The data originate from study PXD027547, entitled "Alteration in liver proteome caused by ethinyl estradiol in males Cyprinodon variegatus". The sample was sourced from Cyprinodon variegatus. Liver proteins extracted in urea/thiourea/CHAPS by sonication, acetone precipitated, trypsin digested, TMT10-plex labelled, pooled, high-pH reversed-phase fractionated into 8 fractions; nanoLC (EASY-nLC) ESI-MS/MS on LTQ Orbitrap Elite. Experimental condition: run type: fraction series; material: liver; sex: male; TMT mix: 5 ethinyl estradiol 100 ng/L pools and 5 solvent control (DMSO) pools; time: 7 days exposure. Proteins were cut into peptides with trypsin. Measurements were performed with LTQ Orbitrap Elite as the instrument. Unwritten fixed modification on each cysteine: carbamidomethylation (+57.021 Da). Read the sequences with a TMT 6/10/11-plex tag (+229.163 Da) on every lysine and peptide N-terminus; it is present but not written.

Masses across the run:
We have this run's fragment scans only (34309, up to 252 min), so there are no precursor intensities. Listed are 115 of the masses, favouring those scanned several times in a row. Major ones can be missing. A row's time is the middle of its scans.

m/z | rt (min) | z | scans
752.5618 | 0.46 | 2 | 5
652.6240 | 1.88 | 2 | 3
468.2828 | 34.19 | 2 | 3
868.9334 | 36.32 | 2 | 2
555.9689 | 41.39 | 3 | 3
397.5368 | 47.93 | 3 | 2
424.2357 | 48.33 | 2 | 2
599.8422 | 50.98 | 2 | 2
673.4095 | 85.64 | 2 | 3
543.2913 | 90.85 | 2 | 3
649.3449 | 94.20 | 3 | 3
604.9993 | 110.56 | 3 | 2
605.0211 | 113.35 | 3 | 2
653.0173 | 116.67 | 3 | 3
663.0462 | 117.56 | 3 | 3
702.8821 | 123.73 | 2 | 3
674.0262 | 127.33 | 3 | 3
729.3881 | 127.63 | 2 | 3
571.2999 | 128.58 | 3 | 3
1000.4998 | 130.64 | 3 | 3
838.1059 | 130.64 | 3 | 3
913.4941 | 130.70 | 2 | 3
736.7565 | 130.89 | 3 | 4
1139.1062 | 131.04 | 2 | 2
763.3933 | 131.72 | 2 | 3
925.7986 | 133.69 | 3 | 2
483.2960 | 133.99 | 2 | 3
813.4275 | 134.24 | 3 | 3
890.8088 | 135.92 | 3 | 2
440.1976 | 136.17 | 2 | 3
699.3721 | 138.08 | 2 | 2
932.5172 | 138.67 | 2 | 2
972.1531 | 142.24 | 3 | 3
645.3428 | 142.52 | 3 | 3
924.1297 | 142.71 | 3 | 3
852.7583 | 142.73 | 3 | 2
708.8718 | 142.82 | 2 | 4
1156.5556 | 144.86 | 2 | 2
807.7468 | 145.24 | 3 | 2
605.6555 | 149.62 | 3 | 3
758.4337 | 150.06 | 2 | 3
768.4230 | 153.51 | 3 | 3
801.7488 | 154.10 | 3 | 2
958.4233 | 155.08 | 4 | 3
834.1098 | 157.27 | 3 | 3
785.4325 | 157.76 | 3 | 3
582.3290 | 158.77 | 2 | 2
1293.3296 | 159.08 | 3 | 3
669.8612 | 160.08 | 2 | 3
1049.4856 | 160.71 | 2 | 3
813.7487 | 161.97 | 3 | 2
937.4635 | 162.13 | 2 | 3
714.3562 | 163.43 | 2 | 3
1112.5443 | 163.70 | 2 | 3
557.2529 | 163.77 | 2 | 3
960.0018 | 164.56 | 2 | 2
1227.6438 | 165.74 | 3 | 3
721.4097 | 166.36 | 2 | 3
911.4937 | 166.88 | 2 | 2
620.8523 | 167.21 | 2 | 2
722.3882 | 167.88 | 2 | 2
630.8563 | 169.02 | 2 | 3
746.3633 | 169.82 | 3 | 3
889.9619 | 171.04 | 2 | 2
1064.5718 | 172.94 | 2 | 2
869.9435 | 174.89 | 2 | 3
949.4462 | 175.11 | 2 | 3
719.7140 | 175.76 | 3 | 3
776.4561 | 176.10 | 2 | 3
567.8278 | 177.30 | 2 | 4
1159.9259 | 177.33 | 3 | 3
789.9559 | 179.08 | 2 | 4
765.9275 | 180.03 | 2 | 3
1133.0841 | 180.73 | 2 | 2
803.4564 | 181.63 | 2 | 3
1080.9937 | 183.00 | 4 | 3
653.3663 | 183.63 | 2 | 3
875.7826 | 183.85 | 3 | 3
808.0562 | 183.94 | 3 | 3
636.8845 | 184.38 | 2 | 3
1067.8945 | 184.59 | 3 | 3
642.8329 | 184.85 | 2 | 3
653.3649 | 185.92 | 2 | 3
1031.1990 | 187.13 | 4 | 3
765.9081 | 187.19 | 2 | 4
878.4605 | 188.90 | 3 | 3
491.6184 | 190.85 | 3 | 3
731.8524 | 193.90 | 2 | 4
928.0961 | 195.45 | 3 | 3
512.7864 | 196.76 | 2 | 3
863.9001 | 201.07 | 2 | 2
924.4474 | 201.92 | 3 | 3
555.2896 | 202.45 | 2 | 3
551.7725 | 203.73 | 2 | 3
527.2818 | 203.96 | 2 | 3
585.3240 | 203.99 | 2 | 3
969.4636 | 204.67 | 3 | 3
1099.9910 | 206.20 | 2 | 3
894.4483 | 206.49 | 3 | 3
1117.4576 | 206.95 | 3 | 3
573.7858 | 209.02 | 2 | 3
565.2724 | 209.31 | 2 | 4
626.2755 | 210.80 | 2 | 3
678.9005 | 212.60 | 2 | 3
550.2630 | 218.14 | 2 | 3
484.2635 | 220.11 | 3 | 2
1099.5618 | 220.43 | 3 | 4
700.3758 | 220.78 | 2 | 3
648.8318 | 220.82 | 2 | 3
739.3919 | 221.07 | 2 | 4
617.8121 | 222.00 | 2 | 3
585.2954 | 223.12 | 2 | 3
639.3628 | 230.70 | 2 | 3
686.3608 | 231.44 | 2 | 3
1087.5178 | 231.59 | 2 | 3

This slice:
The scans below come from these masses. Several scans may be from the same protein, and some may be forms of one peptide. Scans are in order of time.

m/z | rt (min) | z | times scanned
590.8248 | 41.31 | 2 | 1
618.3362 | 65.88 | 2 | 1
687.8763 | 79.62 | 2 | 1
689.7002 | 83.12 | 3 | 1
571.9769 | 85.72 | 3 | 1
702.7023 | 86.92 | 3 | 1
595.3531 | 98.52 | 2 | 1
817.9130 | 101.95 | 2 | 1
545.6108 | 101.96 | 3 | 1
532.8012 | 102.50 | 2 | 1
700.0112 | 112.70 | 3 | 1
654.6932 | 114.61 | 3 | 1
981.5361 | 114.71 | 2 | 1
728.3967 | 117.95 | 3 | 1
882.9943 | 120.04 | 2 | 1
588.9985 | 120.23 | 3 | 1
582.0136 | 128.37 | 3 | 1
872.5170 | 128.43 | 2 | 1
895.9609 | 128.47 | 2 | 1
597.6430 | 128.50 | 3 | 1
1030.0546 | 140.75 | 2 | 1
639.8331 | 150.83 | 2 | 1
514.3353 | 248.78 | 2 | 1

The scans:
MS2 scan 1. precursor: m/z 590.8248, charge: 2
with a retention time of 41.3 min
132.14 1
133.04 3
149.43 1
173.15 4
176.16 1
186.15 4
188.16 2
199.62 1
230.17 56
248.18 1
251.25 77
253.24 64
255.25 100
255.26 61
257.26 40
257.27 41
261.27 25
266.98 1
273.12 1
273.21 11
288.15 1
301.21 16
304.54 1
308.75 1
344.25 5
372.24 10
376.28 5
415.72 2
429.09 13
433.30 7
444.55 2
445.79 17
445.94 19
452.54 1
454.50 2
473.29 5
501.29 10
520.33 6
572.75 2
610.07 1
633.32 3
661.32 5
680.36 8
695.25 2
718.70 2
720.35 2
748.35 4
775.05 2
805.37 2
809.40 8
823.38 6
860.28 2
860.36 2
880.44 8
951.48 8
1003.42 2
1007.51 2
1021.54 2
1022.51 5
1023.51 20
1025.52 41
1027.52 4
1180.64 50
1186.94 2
Peak labels: 133.04 -> immonium C(cam) | 230.17 -> whole tag | 273.21 -> a1 | 301.21 -> b1 | 344.25 -> a2 | 372.24 -> b2 | 376.28 -> y1 | 433.30 -> y2 | 473.29 -> a3 | 501.29 -> b3 | 520.33 -> y3 | 633.32 -> a4 | 661.32 -> b4 | 680.36 -> y4 | 748.35 -> b5 | 805.37 -> b6 | 809.40 -> y5 | 880.44 -> y6 | 1180.64 -> parent
Best hit: AAECSGK
Probability correct: 90%
From: SEC24 homolog D, COPII coat complex component (A0A3Q2GRL7)

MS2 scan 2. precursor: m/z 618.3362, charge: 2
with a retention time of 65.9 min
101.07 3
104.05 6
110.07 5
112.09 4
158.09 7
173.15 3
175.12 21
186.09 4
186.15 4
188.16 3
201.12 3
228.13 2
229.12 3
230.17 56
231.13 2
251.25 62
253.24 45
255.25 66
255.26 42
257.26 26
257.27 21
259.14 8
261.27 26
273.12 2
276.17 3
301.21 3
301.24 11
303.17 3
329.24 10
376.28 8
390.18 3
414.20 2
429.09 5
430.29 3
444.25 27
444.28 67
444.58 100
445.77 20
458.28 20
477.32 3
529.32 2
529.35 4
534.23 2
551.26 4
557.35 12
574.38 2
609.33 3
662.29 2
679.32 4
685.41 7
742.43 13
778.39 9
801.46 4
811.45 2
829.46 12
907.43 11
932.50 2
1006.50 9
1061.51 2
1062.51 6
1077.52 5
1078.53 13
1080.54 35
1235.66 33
Peak labels: 101.07 -> immonium Q | 104.05 -> immonium M | 112.09 -> immonium R-NH3 | 158.09 -> y1-NH3 | 175.12 -> y1 | 230.17 -> whole tag | 259.14 -> y2-NH3 | 276.17 -> y2 | 301.24 -> a1 | 329.24 -> b1 | 390.18 -> y3-NH3 | 430.29 -> a2 | 458.28 -> b2 | 529.35 -> a3 | 534.23 -> y5-NH3 | 551.26 -> y5 | 557.35 -> b3 | 609.33 -> parent-H2O++ | 662.29 -> y6-NH3 | 679.32 -> y6 | 685.41 -> b4 | 742.43 -> b5 | 778.39 -> y7 | 801.46 -> a6 | 811.45 -> b6-H2O | 829.46 -> b6 | 907.43 -> y8 | 1235.66 -> parent
Best hit: VEVQGSMTR
Probability correct: 99%
From: Si:ch211-201h21.5 (A0A3Q2DLR5)

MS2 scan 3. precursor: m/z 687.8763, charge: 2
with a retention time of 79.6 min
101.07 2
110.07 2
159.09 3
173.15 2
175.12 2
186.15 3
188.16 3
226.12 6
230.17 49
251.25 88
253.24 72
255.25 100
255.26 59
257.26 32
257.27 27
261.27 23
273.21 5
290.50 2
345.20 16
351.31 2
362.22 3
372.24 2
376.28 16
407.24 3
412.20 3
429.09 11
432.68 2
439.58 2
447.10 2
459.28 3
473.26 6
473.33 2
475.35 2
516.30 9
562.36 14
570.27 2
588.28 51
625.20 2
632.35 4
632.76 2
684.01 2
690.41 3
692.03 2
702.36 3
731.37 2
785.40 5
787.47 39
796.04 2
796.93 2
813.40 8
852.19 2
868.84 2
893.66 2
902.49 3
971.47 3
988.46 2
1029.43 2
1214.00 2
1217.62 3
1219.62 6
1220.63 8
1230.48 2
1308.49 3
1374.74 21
Peak labels: 101.07 -> immonium Q | 159.09 -> immonium W | 230.17 -> whole tag | 345.20 -> b1 | 376.28 -> y1 | 412.20 -> internal-PQW | 473.26 -> b2 | 562.36 -> y2 | 570.27 -> b3-H2O | 588.28 -> b3 | 690.41 -> y3 | 785.40 -> a5 | 787.47 -> y4 | 813.40 -> b5 | 902.49 -> y5 | 1374.74 -> parent
Best hit: DQDPQWK
Probability correct: 99%
From: Si:ch211-201h21.5 (A0A3Q2DLR5)

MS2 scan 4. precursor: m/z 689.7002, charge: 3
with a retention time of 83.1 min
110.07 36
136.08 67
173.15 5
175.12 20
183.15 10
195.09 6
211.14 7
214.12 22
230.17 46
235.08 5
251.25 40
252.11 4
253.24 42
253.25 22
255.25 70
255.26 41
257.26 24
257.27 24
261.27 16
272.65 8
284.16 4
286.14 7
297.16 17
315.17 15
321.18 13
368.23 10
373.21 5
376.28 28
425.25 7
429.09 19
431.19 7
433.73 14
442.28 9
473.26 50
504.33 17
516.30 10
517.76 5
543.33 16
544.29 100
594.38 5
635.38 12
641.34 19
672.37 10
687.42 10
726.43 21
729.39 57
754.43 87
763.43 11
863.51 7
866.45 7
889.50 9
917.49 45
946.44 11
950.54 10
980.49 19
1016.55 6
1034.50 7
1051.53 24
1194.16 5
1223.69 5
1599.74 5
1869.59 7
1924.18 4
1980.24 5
Peak labels: 110.07 -> immonium H | 136.08 -> immonium Y | 175.12 -> y1 | 183.15 -> internal-PL-CO | 195.09 -> internal-HG | 211.14 -> internal-PL | 230.17 -> whole tag | 252.11 -> internal-NH | 368.23 -> y3-NH3 | 425.25 -> y4-NH3 | 433.73 -> y8++ | 442.28 -> y4 | 473.26 -> b2 | 516.30 -> a3 | 517.76 -> y10-NH3++ | 543.33 -> y5 | 544.29 -> b3 | 641.34 -> b4 | 672.37 -> y6 | 726.43 -> a5 | 729.39 -> y7 | 754.43 -> b5 | 866.45 -> y8 | 889.50 -> a6 | 917.49 -> b6 | 980.49 -> y9 | 1016.55 -> b7 | 1034.50 -> y10-NH3 | 1051.53 -> y10
Best hit: NEAPLYVANHGETGPIR
Probability correct: 99%
From: SEC24 homolog D, COPII coat complex component (A0A3Q2GRL7)

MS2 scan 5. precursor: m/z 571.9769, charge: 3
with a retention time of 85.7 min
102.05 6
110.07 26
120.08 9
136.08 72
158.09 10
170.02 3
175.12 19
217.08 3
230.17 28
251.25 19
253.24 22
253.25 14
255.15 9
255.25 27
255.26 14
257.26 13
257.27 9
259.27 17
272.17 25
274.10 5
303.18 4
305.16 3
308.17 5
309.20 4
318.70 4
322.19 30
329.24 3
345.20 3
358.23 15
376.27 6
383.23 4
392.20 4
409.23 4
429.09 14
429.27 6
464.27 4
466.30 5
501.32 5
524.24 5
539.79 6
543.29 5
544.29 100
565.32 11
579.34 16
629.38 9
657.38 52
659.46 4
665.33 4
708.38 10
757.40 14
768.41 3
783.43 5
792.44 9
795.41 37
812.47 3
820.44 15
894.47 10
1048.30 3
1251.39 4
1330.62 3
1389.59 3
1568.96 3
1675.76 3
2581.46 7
Peak labels: 102.05 -> immonium E | 110.07 -> immonium H | 136.08 -> immonium Y | 158.09 -> y1-NH3 | 175.12 -> y1 | 217.08 -> internal-SE | 230.17 -> whole tag | 255.15 -> y2-NH3 | 272.17 -> y2 | 274.10 -> internal-SEG | 308.17 -> internal-GLH | 358.23 -> b1 | 392.20 -> y3-NH3 | 409.23 -> y3 | 429.27 -> b2 | 544.29 -> b3 | 579.34 -> y5 | 629.38 -> a4 | 657.38 -> b4 | 708.38 -> y6 | 792.44 -> a5 | 795.41 -> y7 | 820.44 -> b5 | 894.47 -> y8
Best hit: QADLYVSEGLHPR
Probability correct: 99%
From: Chaperonin containing TCP1, subunit 6A (zeta 1) (A0A3Q2CHU3)

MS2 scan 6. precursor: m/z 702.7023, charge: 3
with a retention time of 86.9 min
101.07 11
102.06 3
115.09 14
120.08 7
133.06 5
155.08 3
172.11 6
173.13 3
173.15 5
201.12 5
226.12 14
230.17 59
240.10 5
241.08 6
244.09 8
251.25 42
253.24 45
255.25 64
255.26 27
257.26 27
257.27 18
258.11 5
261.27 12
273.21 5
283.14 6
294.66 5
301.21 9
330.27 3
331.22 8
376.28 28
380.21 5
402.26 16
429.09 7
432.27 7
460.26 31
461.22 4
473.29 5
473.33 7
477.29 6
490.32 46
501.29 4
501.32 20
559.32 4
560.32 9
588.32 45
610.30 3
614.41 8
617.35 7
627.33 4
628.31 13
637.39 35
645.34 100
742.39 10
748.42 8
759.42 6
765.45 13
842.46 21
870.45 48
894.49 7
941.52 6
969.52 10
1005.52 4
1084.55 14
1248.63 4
Peak labels: 101.07 -> immonium Q | 102.06 -> immonium E | 120.08 -> immonium F | 155.08 -> internal-GP | 226.12 -> internal-PQ | 230.17 -> whole tag | 240.10 -> internal-EQ-H2O | 244.09 -> internal-DQ | 258.11 -> internal-EQ | 283.14 -> internal-QGP | 331.22 -> b1 | 376.28 -> y1 | 432.27 -> a2 | 460.26 -> b2 | 473.29 -> y2-NH3 | 490.32 -> y2 | 560.32 -> a3 | 588.32 -> b3 | 617.35 -> a4 | 627.33 -> b4-H2O | 628.31 -> b4-NH3 | 637.39 -> y3 | 645.34 -> b4 | 742.39 -> b5 | 748.42 -> y4-NH3 | 765.45 -> y4 | 842.46 -> a6 | 870.45 -> b6 | 894.49 -> y5 | 941.52 -> a7 | 969.52 -> b7 | 1005.52 -> y6-NH3 | 1084.55 -> b8
Best hit: TEQGPQVDQEQFNK
Probability correct: 99%
From: aldehyde dehydrogenase (NAD(+)) (A0A3Q2D3U8)

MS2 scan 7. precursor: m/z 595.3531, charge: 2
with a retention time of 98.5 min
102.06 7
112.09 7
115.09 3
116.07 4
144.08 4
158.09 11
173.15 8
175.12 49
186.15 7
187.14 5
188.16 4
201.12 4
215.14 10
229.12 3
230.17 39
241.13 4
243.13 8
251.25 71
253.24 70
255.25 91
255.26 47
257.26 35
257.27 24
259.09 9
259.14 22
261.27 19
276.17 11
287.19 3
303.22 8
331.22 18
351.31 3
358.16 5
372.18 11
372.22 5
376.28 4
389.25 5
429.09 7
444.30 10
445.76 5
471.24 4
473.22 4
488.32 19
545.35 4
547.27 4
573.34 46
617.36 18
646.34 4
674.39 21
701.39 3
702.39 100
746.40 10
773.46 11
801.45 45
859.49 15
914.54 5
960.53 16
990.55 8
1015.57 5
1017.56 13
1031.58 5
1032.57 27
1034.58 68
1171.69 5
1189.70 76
Peak labels: 102.06 -> immonium E | 112.09 -> immonium R-NH3 | 158.09 -> y1-NH3 | 175.12 -> y1 | 230.17 -> whole tag | 259.14 -> y2-NH3 | 276.17 -> y2 | 303.22 -> a1 | 331.22 -> b1 | 358.16 -> internal-EEV | 372.18 -> internal-LEE | 372.22 -> y3-NH3 | 389.25 -> y3 | 444.30 -> b2 | 471.24 -> internal-LEEV | 488.32 -> y4 | 545.35 -> a3 | 573.34 -> b3 | 617.36 -> y5 | 674.39 -> a4 | 702.39 -> b4 | 746.40 -> y6 | 773.46 -> a5 | 801.45 -> b5 | 859.49 -> y7 | 914.54 -> b6 | 1189.70 -> parent
Best hit: TLEEVITR
Probability correct: 99%
From: aldehyde dehydrogenase (NAD(+)) (A0A3Q2D3U8)

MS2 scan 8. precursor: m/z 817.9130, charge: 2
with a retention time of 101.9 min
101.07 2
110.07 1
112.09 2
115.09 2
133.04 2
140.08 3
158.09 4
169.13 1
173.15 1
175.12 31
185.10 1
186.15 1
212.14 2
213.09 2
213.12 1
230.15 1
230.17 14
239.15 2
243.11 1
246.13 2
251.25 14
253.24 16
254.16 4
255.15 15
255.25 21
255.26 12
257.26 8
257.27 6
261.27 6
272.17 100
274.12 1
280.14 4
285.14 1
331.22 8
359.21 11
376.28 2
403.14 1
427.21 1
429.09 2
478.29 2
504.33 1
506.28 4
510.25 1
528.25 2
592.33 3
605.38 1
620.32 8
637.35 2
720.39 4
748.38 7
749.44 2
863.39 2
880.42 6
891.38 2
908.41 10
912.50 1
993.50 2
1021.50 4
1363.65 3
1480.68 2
Peak labels: 101.07 -> immonium Q | 112.09 -> immonium R-NH3 | 133.04 -> immonium C(cam) | 158.09 -> y1-NH3 | 175.12 -> y1 | 213.09 -> internal-DP | 230.17 -> whole tag | 243.11 -> internal-NQ | 246.13 -> internal-CI-CO | 254.16 -> y2-H2O | 255.15 -> y2-NH3 | 272.17 -> y2 | 274.12 -> internal-CI | 331.22 -> a1 | 359.21 -> b1 | 403.14 -> internal-NQC | 478.29 -> a2 | 506.28 -> b2 | 592.33 -> a3 | 620.32 -> b3 | 720.39 -> a4 | 748.38 -> b4 | 880.42 -> a5 | 891.38 -> b5-NH3 | 908.41 -> b5 | 993.50 -> a6 | 1021.50 -> b6 | 1363.65 -> b9
Best hit: EFNQCILNDPR
Probability correct: 99%
From: D-arabinitol 2-dehydrogenase [ribulose-forming] (A0A3Q2EF93)

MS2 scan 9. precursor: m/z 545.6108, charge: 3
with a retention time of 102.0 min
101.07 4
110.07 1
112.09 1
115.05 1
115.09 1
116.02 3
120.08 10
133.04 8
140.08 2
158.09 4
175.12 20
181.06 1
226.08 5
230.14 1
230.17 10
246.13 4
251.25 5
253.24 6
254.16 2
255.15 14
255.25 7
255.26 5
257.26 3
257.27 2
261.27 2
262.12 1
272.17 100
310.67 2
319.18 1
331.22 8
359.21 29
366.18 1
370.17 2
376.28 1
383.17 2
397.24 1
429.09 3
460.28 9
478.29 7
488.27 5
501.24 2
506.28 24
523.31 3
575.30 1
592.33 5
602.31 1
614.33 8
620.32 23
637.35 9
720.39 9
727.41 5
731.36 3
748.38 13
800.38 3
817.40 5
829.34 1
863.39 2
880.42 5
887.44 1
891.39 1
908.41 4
The same neutral mass as scan 8, in a different charge state and at about the same time. Recurring here: that scan's b1, b2, b3, b4, b5, y1 and y2.
Peak labels: 101.07 -> immonium Q | 112.09 -> immonium R-NH3 | 120.08 -> immonium F | 133.04 -> immonium C(cam) | 158.09 -> y1-NH3 | 175.12 -> y1 | 230.17 -> whole tag | 254.16 -> y2-H2O | 255.15 -> y2-NH3 | 262.12 -> internal-FN | 272.17 -> y2 | 331.22 -> a1 | 359.21 -> b1 | 370.17 -> y3-NH3 | 478.29 -> a2 | 488.27 -> b2-H2O | 501.24 -> y4 | 506.28 -> b2 | 592.33 -> a3 | 602.31 -> b3-H2O | 614.33 -> y5 | 620.32 -> b3 | 720.39 -> a4 | 727.41 -> y6 | 731.36 -> b4-NH3 | 748.38 -> b4 | 880.42 -> a5 | 887.44 -> y7 | 891.39 -> b5-NH3 | 908.41 -> b5
Best hit: EFNQCILNDPR
Probability correct: 99%
From: D-arabinitol 2-dehydrogenase [ribulose-forming] (A0A3Q2EF93)

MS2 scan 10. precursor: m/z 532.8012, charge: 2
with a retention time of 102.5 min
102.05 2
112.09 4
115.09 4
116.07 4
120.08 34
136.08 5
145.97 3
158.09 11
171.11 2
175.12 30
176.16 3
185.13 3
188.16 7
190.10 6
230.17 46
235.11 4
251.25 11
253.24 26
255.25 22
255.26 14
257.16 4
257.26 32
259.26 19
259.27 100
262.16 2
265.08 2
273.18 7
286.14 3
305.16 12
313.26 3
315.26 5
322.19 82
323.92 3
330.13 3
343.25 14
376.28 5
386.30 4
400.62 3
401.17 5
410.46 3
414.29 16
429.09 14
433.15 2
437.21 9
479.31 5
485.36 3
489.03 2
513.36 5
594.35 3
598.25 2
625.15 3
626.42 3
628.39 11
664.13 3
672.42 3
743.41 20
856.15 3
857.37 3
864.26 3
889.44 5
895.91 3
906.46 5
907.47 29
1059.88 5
Peak labels: 112.09 -> immonium R-NH3 | 120.08 -> immonium F | 158.09 -> y1-NH3 | 175.12 -> y1 | 230.17 -> whole tag | 286.14 -> internal-IGD | 305.16 -> y2-NH3 | 315.26 -> a1 | 322.19 -> y2 | 343.25 -> b1 | 401.17 -> internal-IGDD | 437.21 -> y3 | 485.36 -> a3 | 513.36 -> b3 | 628.39 -> b4 | 743.41 -> b5
Best hit: LIGDDFR
Probability correct: 55%
From: GDP-fucose protein O-fucosyltransferase 2 (A0A3Q2FYF9), if the peptide is right

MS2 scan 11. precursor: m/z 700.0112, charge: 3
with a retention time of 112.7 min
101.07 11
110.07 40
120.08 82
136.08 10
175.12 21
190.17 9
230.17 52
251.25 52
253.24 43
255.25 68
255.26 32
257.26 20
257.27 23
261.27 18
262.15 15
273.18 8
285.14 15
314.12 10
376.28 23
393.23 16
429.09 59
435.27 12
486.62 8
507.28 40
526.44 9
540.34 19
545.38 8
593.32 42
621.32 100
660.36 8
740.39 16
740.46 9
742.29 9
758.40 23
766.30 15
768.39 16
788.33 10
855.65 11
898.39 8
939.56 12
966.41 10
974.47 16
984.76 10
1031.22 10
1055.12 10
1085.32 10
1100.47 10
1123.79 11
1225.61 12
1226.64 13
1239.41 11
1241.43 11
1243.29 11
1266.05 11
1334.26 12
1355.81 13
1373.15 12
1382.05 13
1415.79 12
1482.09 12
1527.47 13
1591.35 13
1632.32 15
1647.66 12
Peak labels: 101.07 -> immonium Q | 110.07 -> immonium H | 120.08 -> immonium F | 136.08 -> immonium Y | 175.12 -> y1 | 230.17 -> whole tag | 393.23 -> b1 | 435.27 -> y3 | 507.28 -> b2 | 593.32 -> a3 | 621.32 -> b3 | 740.39 -> y6-H2O | 758.40 -> y6 | 768.39 -> b4 | 974.47 -> y8 | 1225.61 -> b8
Best hit: YNNFQVETDGEHFLR
Probability correct: 99%
From: SEC24 homolog D, COPII coat complex component (A0A3Q2GRL7)

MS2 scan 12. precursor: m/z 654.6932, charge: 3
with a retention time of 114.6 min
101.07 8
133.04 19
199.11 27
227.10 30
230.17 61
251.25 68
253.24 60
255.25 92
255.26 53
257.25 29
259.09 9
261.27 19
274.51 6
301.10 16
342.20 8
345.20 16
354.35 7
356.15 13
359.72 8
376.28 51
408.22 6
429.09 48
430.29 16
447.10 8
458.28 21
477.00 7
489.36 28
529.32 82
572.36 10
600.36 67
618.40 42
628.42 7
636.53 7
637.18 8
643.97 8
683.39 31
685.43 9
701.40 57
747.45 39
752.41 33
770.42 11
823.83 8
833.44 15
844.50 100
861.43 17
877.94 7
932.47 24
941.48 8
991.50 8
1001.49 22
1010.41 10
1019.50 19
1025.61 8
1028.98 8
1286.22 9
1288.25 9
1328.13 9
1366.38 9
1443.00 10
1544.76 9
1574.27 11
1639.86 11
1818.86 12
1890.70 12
Peak labels: 133.04 -> immonium C(cam) | 199.11 -> internal-PE-CO | 227.10 -> internal-PE | 230.17 -> whole tag | 259.09 -> internal-EE | 345.20 -> b1 | 356.15 -> internal-PEE | 376.28 -> y1 | 430.29 -> a2 | 458.28 -> b2 | 489.36 -> y2 | 529.32 -> b3 | 572.36 -> a4 | 600.36 -> b4 | 618.40 -> y3 | 683.39 -> b5-H2O | 701.40 -> b5 | 747.45 -> y4 | 833.44 -> a6 | 844.50 -> y5 | 861.43 -> b6 | 932.47 -> b7 | 991.50 -> a8 | 1001.49 -> b8-H2O | 1019.50 -> b8
Best hit: DIAATCASVPEELK
Probability correct: 99%
From: D-arabinitol 2-dehydrogenase [ribulose-forming] (A0A3Q2EF93)

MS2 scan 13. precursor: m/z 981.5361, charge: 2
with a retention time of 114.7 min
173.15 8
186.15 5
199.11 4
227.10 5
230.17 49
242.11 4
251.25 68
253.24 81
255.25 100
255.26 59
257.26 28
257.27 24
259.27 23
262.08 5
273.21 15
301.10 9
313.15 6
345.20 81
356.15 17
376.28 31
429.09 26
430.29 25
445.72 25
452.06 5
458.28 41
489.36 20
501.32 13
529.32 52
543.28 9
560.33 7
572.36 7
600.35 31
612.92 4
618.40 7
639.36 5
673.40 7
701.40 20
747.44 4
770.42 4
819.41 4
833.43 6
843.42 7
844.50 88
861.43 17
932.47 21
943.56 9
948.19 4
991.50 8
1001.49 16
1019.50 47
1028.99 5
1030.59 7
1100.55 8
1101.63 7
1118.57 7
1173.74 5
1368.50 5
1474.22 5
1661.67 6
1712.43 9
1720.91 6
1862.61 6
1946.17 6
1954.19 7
The same neutral mass as scan 12, at another charge and at about the same time. The peaks in common include scan 12's b6, b7, b8, y1, y2, y3, y4 and y5.
Peak labels: 199.11 -> internal-PE-CO | 227.10 -> internal-PE | 230.17 -> whole tag | 262.08 -> internal-TC | 345.20 -> b1 | 356.15 -> internal-PEE | 376.28 -> y1 | 430.29 -> a2 | 458.28 -> b2 | 489.36 -> y2 | 501.32 -> a3 | 529.32 -> b3 | 572.36 -> a4 | 600.35 -> b4 | 618.40 -> y3 | 673.40 -> a5 | 701.40 -> b5 | 747.44 -> y4 | 833.43 -> a6 | 843.42 -> b6-H2O | 844.50 -> y5 | 861.43 -> b6 | 932.47 -> b7 | 943.56 -> y6 | 991.50 -> a8 | 1001.49 -> b8-H2O | 1019.50 -> b8 | 1030.59 -> y7 | 1100.55 -> b9-H2O | 1101.63 -> y8 | 1118.57 -> b9
Best hit: DIAATCASVPEELK
Probability correct: 99%
From: D-arabinitol 2-dehydrogenase [ribulose-forming] (A0A3Q2EF93)

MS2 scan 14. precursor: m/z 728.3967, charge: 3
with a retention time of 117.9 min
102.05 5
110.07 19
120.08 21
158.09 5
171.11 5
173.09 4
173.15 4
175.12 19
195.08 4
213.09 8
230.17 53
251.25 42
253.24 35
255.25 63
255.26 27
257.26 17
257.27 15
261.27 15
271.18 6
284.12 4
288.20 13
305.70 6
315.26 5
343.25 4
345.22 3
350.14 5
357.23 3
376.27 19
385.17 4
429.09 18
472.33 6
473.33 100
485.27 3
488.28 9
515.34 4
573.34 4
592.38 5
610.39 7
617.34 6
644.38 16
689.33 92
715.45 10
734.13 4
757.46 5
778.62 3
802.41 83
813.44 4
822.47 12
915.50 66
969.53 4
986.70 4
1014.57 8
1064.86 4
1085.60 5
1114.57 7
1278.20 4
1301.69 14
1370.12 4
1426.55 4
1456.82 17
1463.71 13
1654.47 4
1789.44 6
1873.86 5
Peak labels: 102.05 -> immonium E | 110.07 -> immonium H | 120.08 -> immonium F | 171.11 -> internal-VA | 213.09 -> internal-PD | 230.17 -> whole tag | 305.70 -> y3++ | 350.14 -> internal-PDH | 376.27 -> y1 | 473.33 -> y2 | 485.27 -> y6++ | 592.38 -> y3-H2O | 610.39 -> y3 | 689.33 -> b4 | 802.41 -> b5 | 822.47 -> y5 | 915.50 -> b6 | 969.53 -> y6 | 1014.57 -> b7 | 1085.60 -> b8
Best hit: QSEDILVAEFPDHPK
Probability correct: 99%
From: Prolyl endopeptidase (A0A3Q2EA85)

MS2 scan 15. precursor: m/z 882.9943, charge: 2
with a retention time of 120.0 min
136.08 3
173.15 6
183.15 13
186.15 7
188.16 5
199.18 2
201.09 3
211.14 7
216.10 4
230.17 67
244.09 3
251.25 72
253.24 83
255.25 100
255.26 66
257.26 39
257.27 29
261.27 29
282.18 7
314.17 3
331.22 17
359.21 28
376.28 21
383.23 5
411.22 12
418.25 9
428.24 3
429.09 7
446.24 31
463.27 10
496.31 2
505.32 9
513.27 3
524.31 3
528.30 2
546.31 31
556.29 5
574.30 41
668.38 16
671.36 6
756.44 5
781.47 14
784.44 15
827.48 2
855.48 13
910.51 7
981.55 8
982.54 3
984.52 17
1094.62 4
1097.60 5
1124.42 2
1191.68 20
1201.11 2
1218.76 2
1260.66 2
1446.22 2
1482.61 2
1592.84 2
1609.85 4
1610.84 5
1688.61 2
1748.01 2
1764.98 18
Peak labels: 136.08 -> immonium Y | 230.17 -> whole tag | 282.18 -> internal-PLA | 314.17 -> internal-LAE | 331.22 -> a1 | 359.21 -> b1 | 376.28 -> y1 | 411.22 -> internal-PLAE | 418.25 -> a2 | 428.24 -> b2-H2O | 446.24 -> b2 | 505.32 -> y2 | 524.31 -> internal-PLAEL | 546.31 -> a3 | 556.29 -> b3-H2O | 574.30 -> b3 | 668.38 -> y3 | 671.36 -> b4 | 756.44 -> a5 | 781.47 -> y4 | 784.44 -> b5 | 827.48 -> a6 | 855.48 -> b6 | 910.51 -> y5 | 981.55 -> y6 | 984.52 -> b7 | 1097.60 -> b8 | 1191.68 -> y8 | 1260.66 -> b9 | 1764.98 -> parent
Best hit: ESQPLAELYEK
Probability correct: 99%
From: D-arabinitol 2-dehydrogenase [ribulose-forming] (A0A3Q2EF93)

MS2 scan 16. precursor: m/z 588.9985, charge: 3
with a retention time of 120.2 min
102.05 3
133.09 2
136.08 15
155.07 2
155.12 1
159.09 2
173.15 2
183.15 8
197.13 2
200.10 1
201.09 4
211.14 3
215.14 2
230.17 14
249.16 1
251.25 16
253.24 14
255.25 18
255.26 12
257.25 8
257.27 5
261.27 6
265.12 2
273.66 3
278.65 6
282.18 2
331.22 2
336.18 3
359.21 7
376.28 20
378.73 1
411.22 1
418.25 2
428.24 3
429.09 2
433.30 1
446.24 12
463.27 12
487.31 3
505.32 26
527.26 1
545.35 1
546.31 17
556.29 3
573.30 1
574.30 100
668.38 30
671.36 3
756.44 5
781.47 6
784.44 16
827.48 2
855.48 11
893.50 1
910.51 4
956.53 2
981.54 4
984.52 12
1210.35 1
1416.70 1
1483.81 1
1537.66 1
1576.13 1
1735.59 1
Same neutral mass as scan 15, at another charge and at about the same time. Recurring here: scan 15's b6, b7, y1, y2, y3, y4, y5 and y6.
Peak labels: 102.05 -> immonium E | 136.08 -> immonium Y | 183.15 -> internal-PL-CO | 201.09 -> internal-AE | 211.14 -> internal-PL | 230.17 -> whole tag | 282.18 -> internal-PLA | 331.22 -> a1 | 359.21 -> b1 | 376.28 -> y1 | 411.22 -> internal-PLAE | 418.25 -> a2 | 428.24 -> b2-H2O | 446.24 -> b2 | 487.31 -> y2-H2O | 505.32 -> y2 | 546.31 -> a3 | 556.29 -> b3-H2O | 574.30 -> b3 | 668.38 -> y3 | 671.36 -> b4 | 756.44 -> a5 | 781.47 -> y4 | 784.44 -> b5 | 827.48 -> a6 | 855.48 -> b6 | 910.51 -> y5 | 956.53 -> a7 | 981.54 -> y6 | 984.52 -> b7
Best hit: ESQPLAELYEK
Probability correct: 99%
From: D-arabinitol 2-dehydrogenase [ribulose-forming] (A0A3Q2EF93)

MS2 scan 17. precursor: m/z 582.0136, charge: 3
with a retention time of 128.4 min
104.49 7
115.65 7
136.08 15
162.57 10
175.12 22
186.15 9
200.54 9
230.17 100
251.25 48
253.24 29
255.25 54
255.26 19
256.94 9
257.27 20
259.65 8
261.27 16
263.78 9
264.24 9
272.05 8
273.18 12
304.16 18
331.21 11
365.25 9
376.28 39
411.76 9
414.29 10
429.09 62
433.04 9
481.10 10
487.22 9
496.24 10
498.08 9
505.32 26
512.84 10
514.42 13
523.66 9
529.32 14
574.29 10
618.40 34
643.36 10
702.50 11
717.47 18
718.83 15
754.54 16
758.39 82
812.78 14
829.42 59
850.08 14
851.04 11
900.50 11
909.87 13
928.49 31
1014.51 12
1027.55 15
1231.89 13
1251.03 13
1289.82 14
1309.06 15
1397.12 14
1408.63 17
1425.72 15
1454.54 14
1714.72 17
Peak labels: 230.17 -> whole tag | 376.28 -> y1 | 414.29 -> b2 | 505.32 -> y2 | 529.32 -> b3 | 618.40 -> y3 | 643.36 -> b4 | 717.47 -> y4 | 758.39 -> b5 | 829.42 -> b6 | 900.50 -> a7 | 928.49 -> b7 | 1027.55 -> b8
Best hit: IADNDAVVVLEK
Probability correct: 99%
From: m7GpppX diphosphatase (A0A3Q2CUI5)

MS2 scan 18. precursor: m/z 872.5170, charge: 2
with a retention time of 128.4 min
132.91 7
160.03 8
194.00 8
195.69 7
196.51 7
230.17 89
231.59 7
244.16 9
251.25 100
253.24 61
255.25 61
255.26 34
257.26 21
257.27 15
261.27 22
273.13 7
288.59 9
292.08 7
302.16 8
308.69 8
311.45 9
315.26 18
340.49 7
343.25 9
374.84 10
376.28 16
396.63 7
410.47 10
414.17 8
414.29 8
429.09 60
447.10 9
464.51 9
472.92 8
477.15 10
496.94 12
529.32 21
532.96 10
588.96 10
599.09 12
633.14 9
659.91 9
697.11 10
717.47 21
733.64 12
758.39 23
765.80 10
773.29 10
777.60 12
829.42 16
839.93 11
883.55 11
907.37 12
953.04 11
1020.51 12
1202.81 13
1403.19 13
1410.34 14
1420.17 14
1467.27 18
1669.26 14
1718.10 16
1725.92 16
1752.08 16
The same neutral mass as scan 17, at another charge and at about the same time. Recurring here: scan 17's b2, b3, b5, b6, y1 and y4.
Peak labels: 230.17 -> whole tag | 315.26 -> a1 | 343.25 -> b1 | 376.28 -> y1 | 414.29 -> b2 | 529.32 -> b3 | 717.47 -> y4 | 758.39 -> b5 | 829.42 -> b6
Best hit: IADNDAVVVLEK
Probability correct: 90%
From: m7GpppX diphosphatase (A0A3Q2CUI5)

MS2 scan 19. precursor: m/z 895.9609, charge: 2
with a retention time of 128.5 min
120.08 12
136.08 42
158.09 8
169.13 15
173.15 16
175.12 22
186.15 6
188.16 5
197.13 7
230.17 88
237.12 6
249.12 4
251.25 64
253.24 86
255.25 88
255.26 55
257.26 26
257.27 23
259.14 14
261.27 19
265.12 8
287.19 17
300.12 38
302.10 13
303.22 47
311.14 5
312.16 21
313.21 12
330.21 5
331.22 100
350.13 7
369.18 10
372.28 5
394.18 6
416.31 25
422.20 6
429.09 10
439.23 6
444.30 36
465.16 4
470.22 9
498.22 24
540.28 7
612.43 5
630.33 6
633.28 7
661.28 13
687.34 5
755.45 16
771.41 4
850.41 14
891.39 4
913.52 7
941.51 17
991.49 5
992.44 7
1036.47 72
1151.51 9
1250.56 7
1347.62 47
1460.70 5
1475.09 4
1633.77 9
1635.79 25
Peak labels: 120.08 -> immonium F | 136.08 -> immonium Y | 158.09 -> y1-NH3 | 175.12 -> y1 | 230.17 -> whole tag | 259.14 -> y2-NH3 | 302.10 -> internal-DGE | 303.22 -> a1 | 312.16 -> internal-PVD | 331.22 -> b1 | 350.13 -> internal-GEY | 369.18 -> internal-PVDG | 416.31 -> a2 | 422.20 -> y3-NH3 | 439.23 -> y3 | 444.30 -> b2 | 465.16 -> internal-DGEY | 498.22 -> internal-PVDGE | 540.28 -> y4 | 661.28 -> internal-PVDGEY | 687.34 -> y5 | 755.45 -> b5 | 850.41 -> y6 | 913.52 -> a7 | 941.51 -> b7 | 1036.47 -> y8 | 1151.51 -> y9 | 1347.62 -> y11 | 1460.70 -> y12
Best hit: TIPVDGEYFTYTR
Probability correct: 99%
From: aldehyde dehydrogenase (NAD(+)) (A0A3Q2D3U8)

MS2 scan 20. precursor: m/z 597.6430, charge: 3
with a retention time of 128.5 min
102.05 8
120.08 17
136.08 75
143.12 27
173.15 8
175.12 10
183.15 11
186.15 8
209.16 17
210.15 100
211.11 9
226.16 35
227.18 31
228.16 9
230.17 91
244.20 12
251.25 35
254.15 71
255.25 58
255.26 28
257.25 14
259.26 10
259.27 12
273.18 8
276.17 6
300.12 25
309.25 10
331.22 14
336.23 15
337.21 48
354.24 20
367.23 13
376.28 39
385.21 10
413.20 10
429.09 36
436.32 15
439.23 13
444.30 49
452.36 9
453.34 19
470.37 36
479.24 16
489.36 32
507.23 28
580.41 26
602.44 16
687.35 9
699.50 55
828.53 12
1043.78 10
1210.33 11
Same neutral mass as scan 19, in a different charge state and at about the same time. Shared peaks include scan 19's b1, b2, y1, y3 and y5.
Peak labels: 102.05 -> immonium E | 120.08 -> immonium F | 136.08 -> immonium Y | 175.12 -> y1 | 230.17 -> whole tag | 276.17 -> y2 | 331.22 -> b1 | 439.23 -> y3 | 444.30 -> b2 | 687.35 -> y5
Best hit: TIPVDGEYFTYTR
Probability correct: 90%
From: aldehyde dehydrogenase (NAD(+)) (A0A3Q2D3U8)

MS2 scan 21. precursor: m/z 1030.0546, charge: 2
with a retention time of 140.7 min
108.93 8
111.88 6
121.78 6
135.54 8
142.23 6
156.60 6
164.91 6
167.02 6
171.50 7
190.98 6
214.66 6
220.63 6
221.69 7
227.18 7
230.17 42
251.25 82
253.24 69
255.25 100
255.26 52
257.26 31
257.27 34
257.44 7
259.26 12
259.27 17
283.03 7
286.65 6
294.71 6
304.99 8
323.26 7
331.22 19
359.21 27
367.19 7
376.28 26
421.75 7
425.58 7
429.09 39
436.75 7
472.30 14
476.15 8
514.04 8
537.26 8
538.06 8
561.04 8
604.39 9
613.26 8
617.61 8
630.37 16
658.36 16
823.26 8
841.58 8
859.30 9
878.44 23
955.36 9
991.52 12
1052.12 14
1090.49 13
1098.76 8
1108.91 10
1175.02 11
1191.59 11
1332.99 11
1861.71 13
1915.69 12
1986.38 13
Peak labels: 230.17 -> whole tag | 331.22 -> a1 | 359.21 -> b1 | 376.28 -> y1 | 472.30 -> b2 | 604.39 -> y3 | 630.37 -> a4 | 658.36 -> b4 | 878.44 -> b6
Best hit: ELGEYGLEAYTEVK
Probability correct: 99%
From: aldehyde dehydrogenase (NAD(+)) (A0A3Q2D3U8)

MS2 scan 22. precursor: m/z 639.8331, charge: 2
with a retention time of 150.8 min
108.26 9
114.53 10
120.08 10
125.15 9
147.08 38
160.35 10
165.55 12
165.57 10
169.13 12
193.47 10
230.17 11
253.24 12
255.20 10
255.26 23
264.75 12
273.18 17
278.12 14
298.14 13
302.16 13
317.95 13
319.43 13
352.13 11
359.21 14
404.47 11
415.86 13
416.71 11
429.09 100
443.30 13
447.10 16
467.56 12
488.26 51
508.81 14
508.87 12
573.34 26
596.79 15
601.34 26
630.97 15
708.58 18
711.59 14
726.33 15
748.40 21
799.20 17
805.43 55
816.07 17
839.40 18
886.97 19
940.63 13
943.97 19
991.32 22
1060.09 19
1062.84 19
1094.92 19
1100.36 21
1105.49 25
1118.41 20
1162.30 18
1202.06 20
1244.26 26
Peak labels: 120.08 -> immonium F | 147.08 -> y1 | 230.17 -> whole tag | 278.12 -> y2 | 359.21 -> b1 | 488.26 -> b2 | 573.34 -> a3 | 601.34 -> b3 | 748.40 -> b4 | 805.43 -> b5
Best hit: EEIFGPVMQ
Probability correct: 99%
From: aldehyde dehydrogenase (NAD(+)) (A0A3Q2D3U8)

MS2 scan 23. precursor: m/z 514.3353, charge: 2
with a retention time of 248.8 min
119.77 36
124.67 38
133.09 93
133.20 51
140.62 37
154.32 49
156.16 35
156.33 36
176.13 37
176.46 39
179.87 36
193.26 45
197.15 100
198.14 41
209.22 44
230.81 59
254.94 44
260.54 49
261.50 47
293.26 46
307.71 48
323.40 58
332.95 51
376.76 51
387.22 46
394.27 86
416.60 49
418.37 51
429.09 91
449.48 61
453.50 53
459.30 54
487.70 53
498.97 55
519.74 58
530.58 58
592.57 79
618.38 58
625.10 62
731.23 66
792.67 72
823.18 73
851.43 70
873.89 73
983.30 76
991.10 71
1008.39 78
Peak labels: no assignments
Best hit: unidentified

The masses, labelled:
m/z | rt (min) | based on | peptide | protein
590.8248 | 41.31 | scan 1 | AAECSGK | SEC24 homolog D, COPII coat complex component (A0A3Q2GRL7)
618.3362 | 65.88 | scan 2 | VEVQGSMTR | Si:ch211-201h21.5 (A0A3Q2DLR5)
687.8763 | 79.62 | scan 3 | DQDPQWK | Si:ch211-201h21.5 (A0A3Q2DLR5)
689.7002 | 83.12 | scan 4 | NEAPLYVANHGETGPIR | SEC24 homolog D, COPII coat complex component (A0A3Q2GRL7)
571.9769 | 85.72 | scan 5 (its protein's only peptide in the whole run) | QADLYVSEGLHPR | Chaperonin containing TCP1, subunit 6A (zeta 1) (A0A3Q2CHU3) (rests on one peptide)
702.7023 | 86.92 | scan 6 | TEQGPQVDQEQFNK | aldehyde dehydrogenase (NAD(+)) (A0A3Q2D3U8)
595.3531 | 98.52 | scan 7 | TLEEVITR | aldehyde dehydrogenase (NAD(+)) (A0A3Q2D3U8)
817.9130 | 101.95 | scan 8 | EFNQCILNDPR | D-arabinitol 2-dehydrogenase [ribulose-forming] (A0A3Q2EF93)
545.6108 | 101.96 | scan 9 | EFNQCILNDPR | D-arabinitol 2-dehydrogenase [ribulose-forming] (A0A3Q2EF93)
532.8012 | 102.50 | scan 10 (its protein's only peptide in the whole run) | LIGDDFR (uncertain) | GDP-fucose protein O-fucosyltransferase 2 (A0A3Q2FYF9), if the peptide is right (rests on one peptide)
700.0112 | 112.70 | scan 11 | YNNFQVETDGEHFLR | SEC24 homolog D, COPII coat complex component (A0A3Q2GRL7)
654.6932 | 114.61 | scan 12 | DIAATCASVPEELK | D-arabinitol 2-dehydrogenase [ribulose-forming] (A0A3Q2EF93)
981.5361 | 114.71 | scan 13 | DIAATCASVPEELK | D-arabinitol 2-dehydrogenase [ribulose-forming] (A0A3Q2EF93)
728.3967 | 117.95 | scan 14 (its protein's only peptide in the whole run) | QSEDILVAEFPDHPK | Prolyl endopeptidase (A0A3Q2EA85) (rests on one peptide)
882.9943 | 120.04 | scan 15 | ESQPLAELYEK | D-arabinitol 2-dehydrogenase [ribulose-forming] (A0A3Q2EF93)
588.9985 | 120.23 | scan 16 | ESQPLAELYEK | D-arabinitol 2-dehydrogenase [ribulose-forming] (A0A3Q2EF93)
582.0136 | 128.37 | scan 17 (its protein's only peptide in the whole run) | IADNDAVVVLEK | m7GpppX diphosphatase (A0A3Q2CUI5) (rests on one peptide)
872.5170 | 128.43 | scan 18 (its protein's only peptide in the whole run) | IADNDAVVVLEK | m7GpppX diphosphatase (A0A3Q2CUI5) (rests on one peptide)
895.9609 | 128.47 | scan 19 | TIPVDGEYFTYTR | aldehyde dehydrogenase (NAD(+)) (A0A3Q2D3U8)
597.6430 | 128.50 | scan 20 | TIPVDGEYFTYTR | aldehyde dehydrogenase (NAD(+)) (A0A3Q2D3U8)
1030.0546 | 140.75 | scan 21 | ELGEYGLEAYTEVK | aldehyde dehydrogenase (NAD(+)) (A0A3Q2D3U8)
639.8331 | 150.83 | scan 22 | EEIFGPVMQ | aldehyde dehydrogenase (NAD(+)) (A0A3Q2D3U8)
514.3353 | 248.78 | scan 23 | not assigned | -

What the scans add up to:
- Scans 1, 4 and 11: 3 peptides of SEC24 homolog D, COPII coat complex component (A0A3Q2GRL7). These scans cover residues 431-447, 655-661 and 746-760 of its 1118 residues.
- Scans 2 and 3: 2 peptides of Si:ch211-201h21.5 (A0A3Q2DLR5). These scans cover residues 94-100 and 276-284 of its 323 residues.
- Scans 6, 7, 19, 20, 21 and 22: 5 peptides of aldehyde dehydrogenase (NAD(+)) (A0A3Q2D3U8). These scans cover residues 160-172, 356-369, 415-423, 429-436 and 493-506 of its 517 residues.
- Scans 8, 9, 12, 13, 15 and 16: 3 peptides of D-arabinitol 2-dehydrogenase [ribulose-forming] (A0A3Q2EF93). These scans cover residues 19-32, 56-66 and 239-249 of its 547 residues.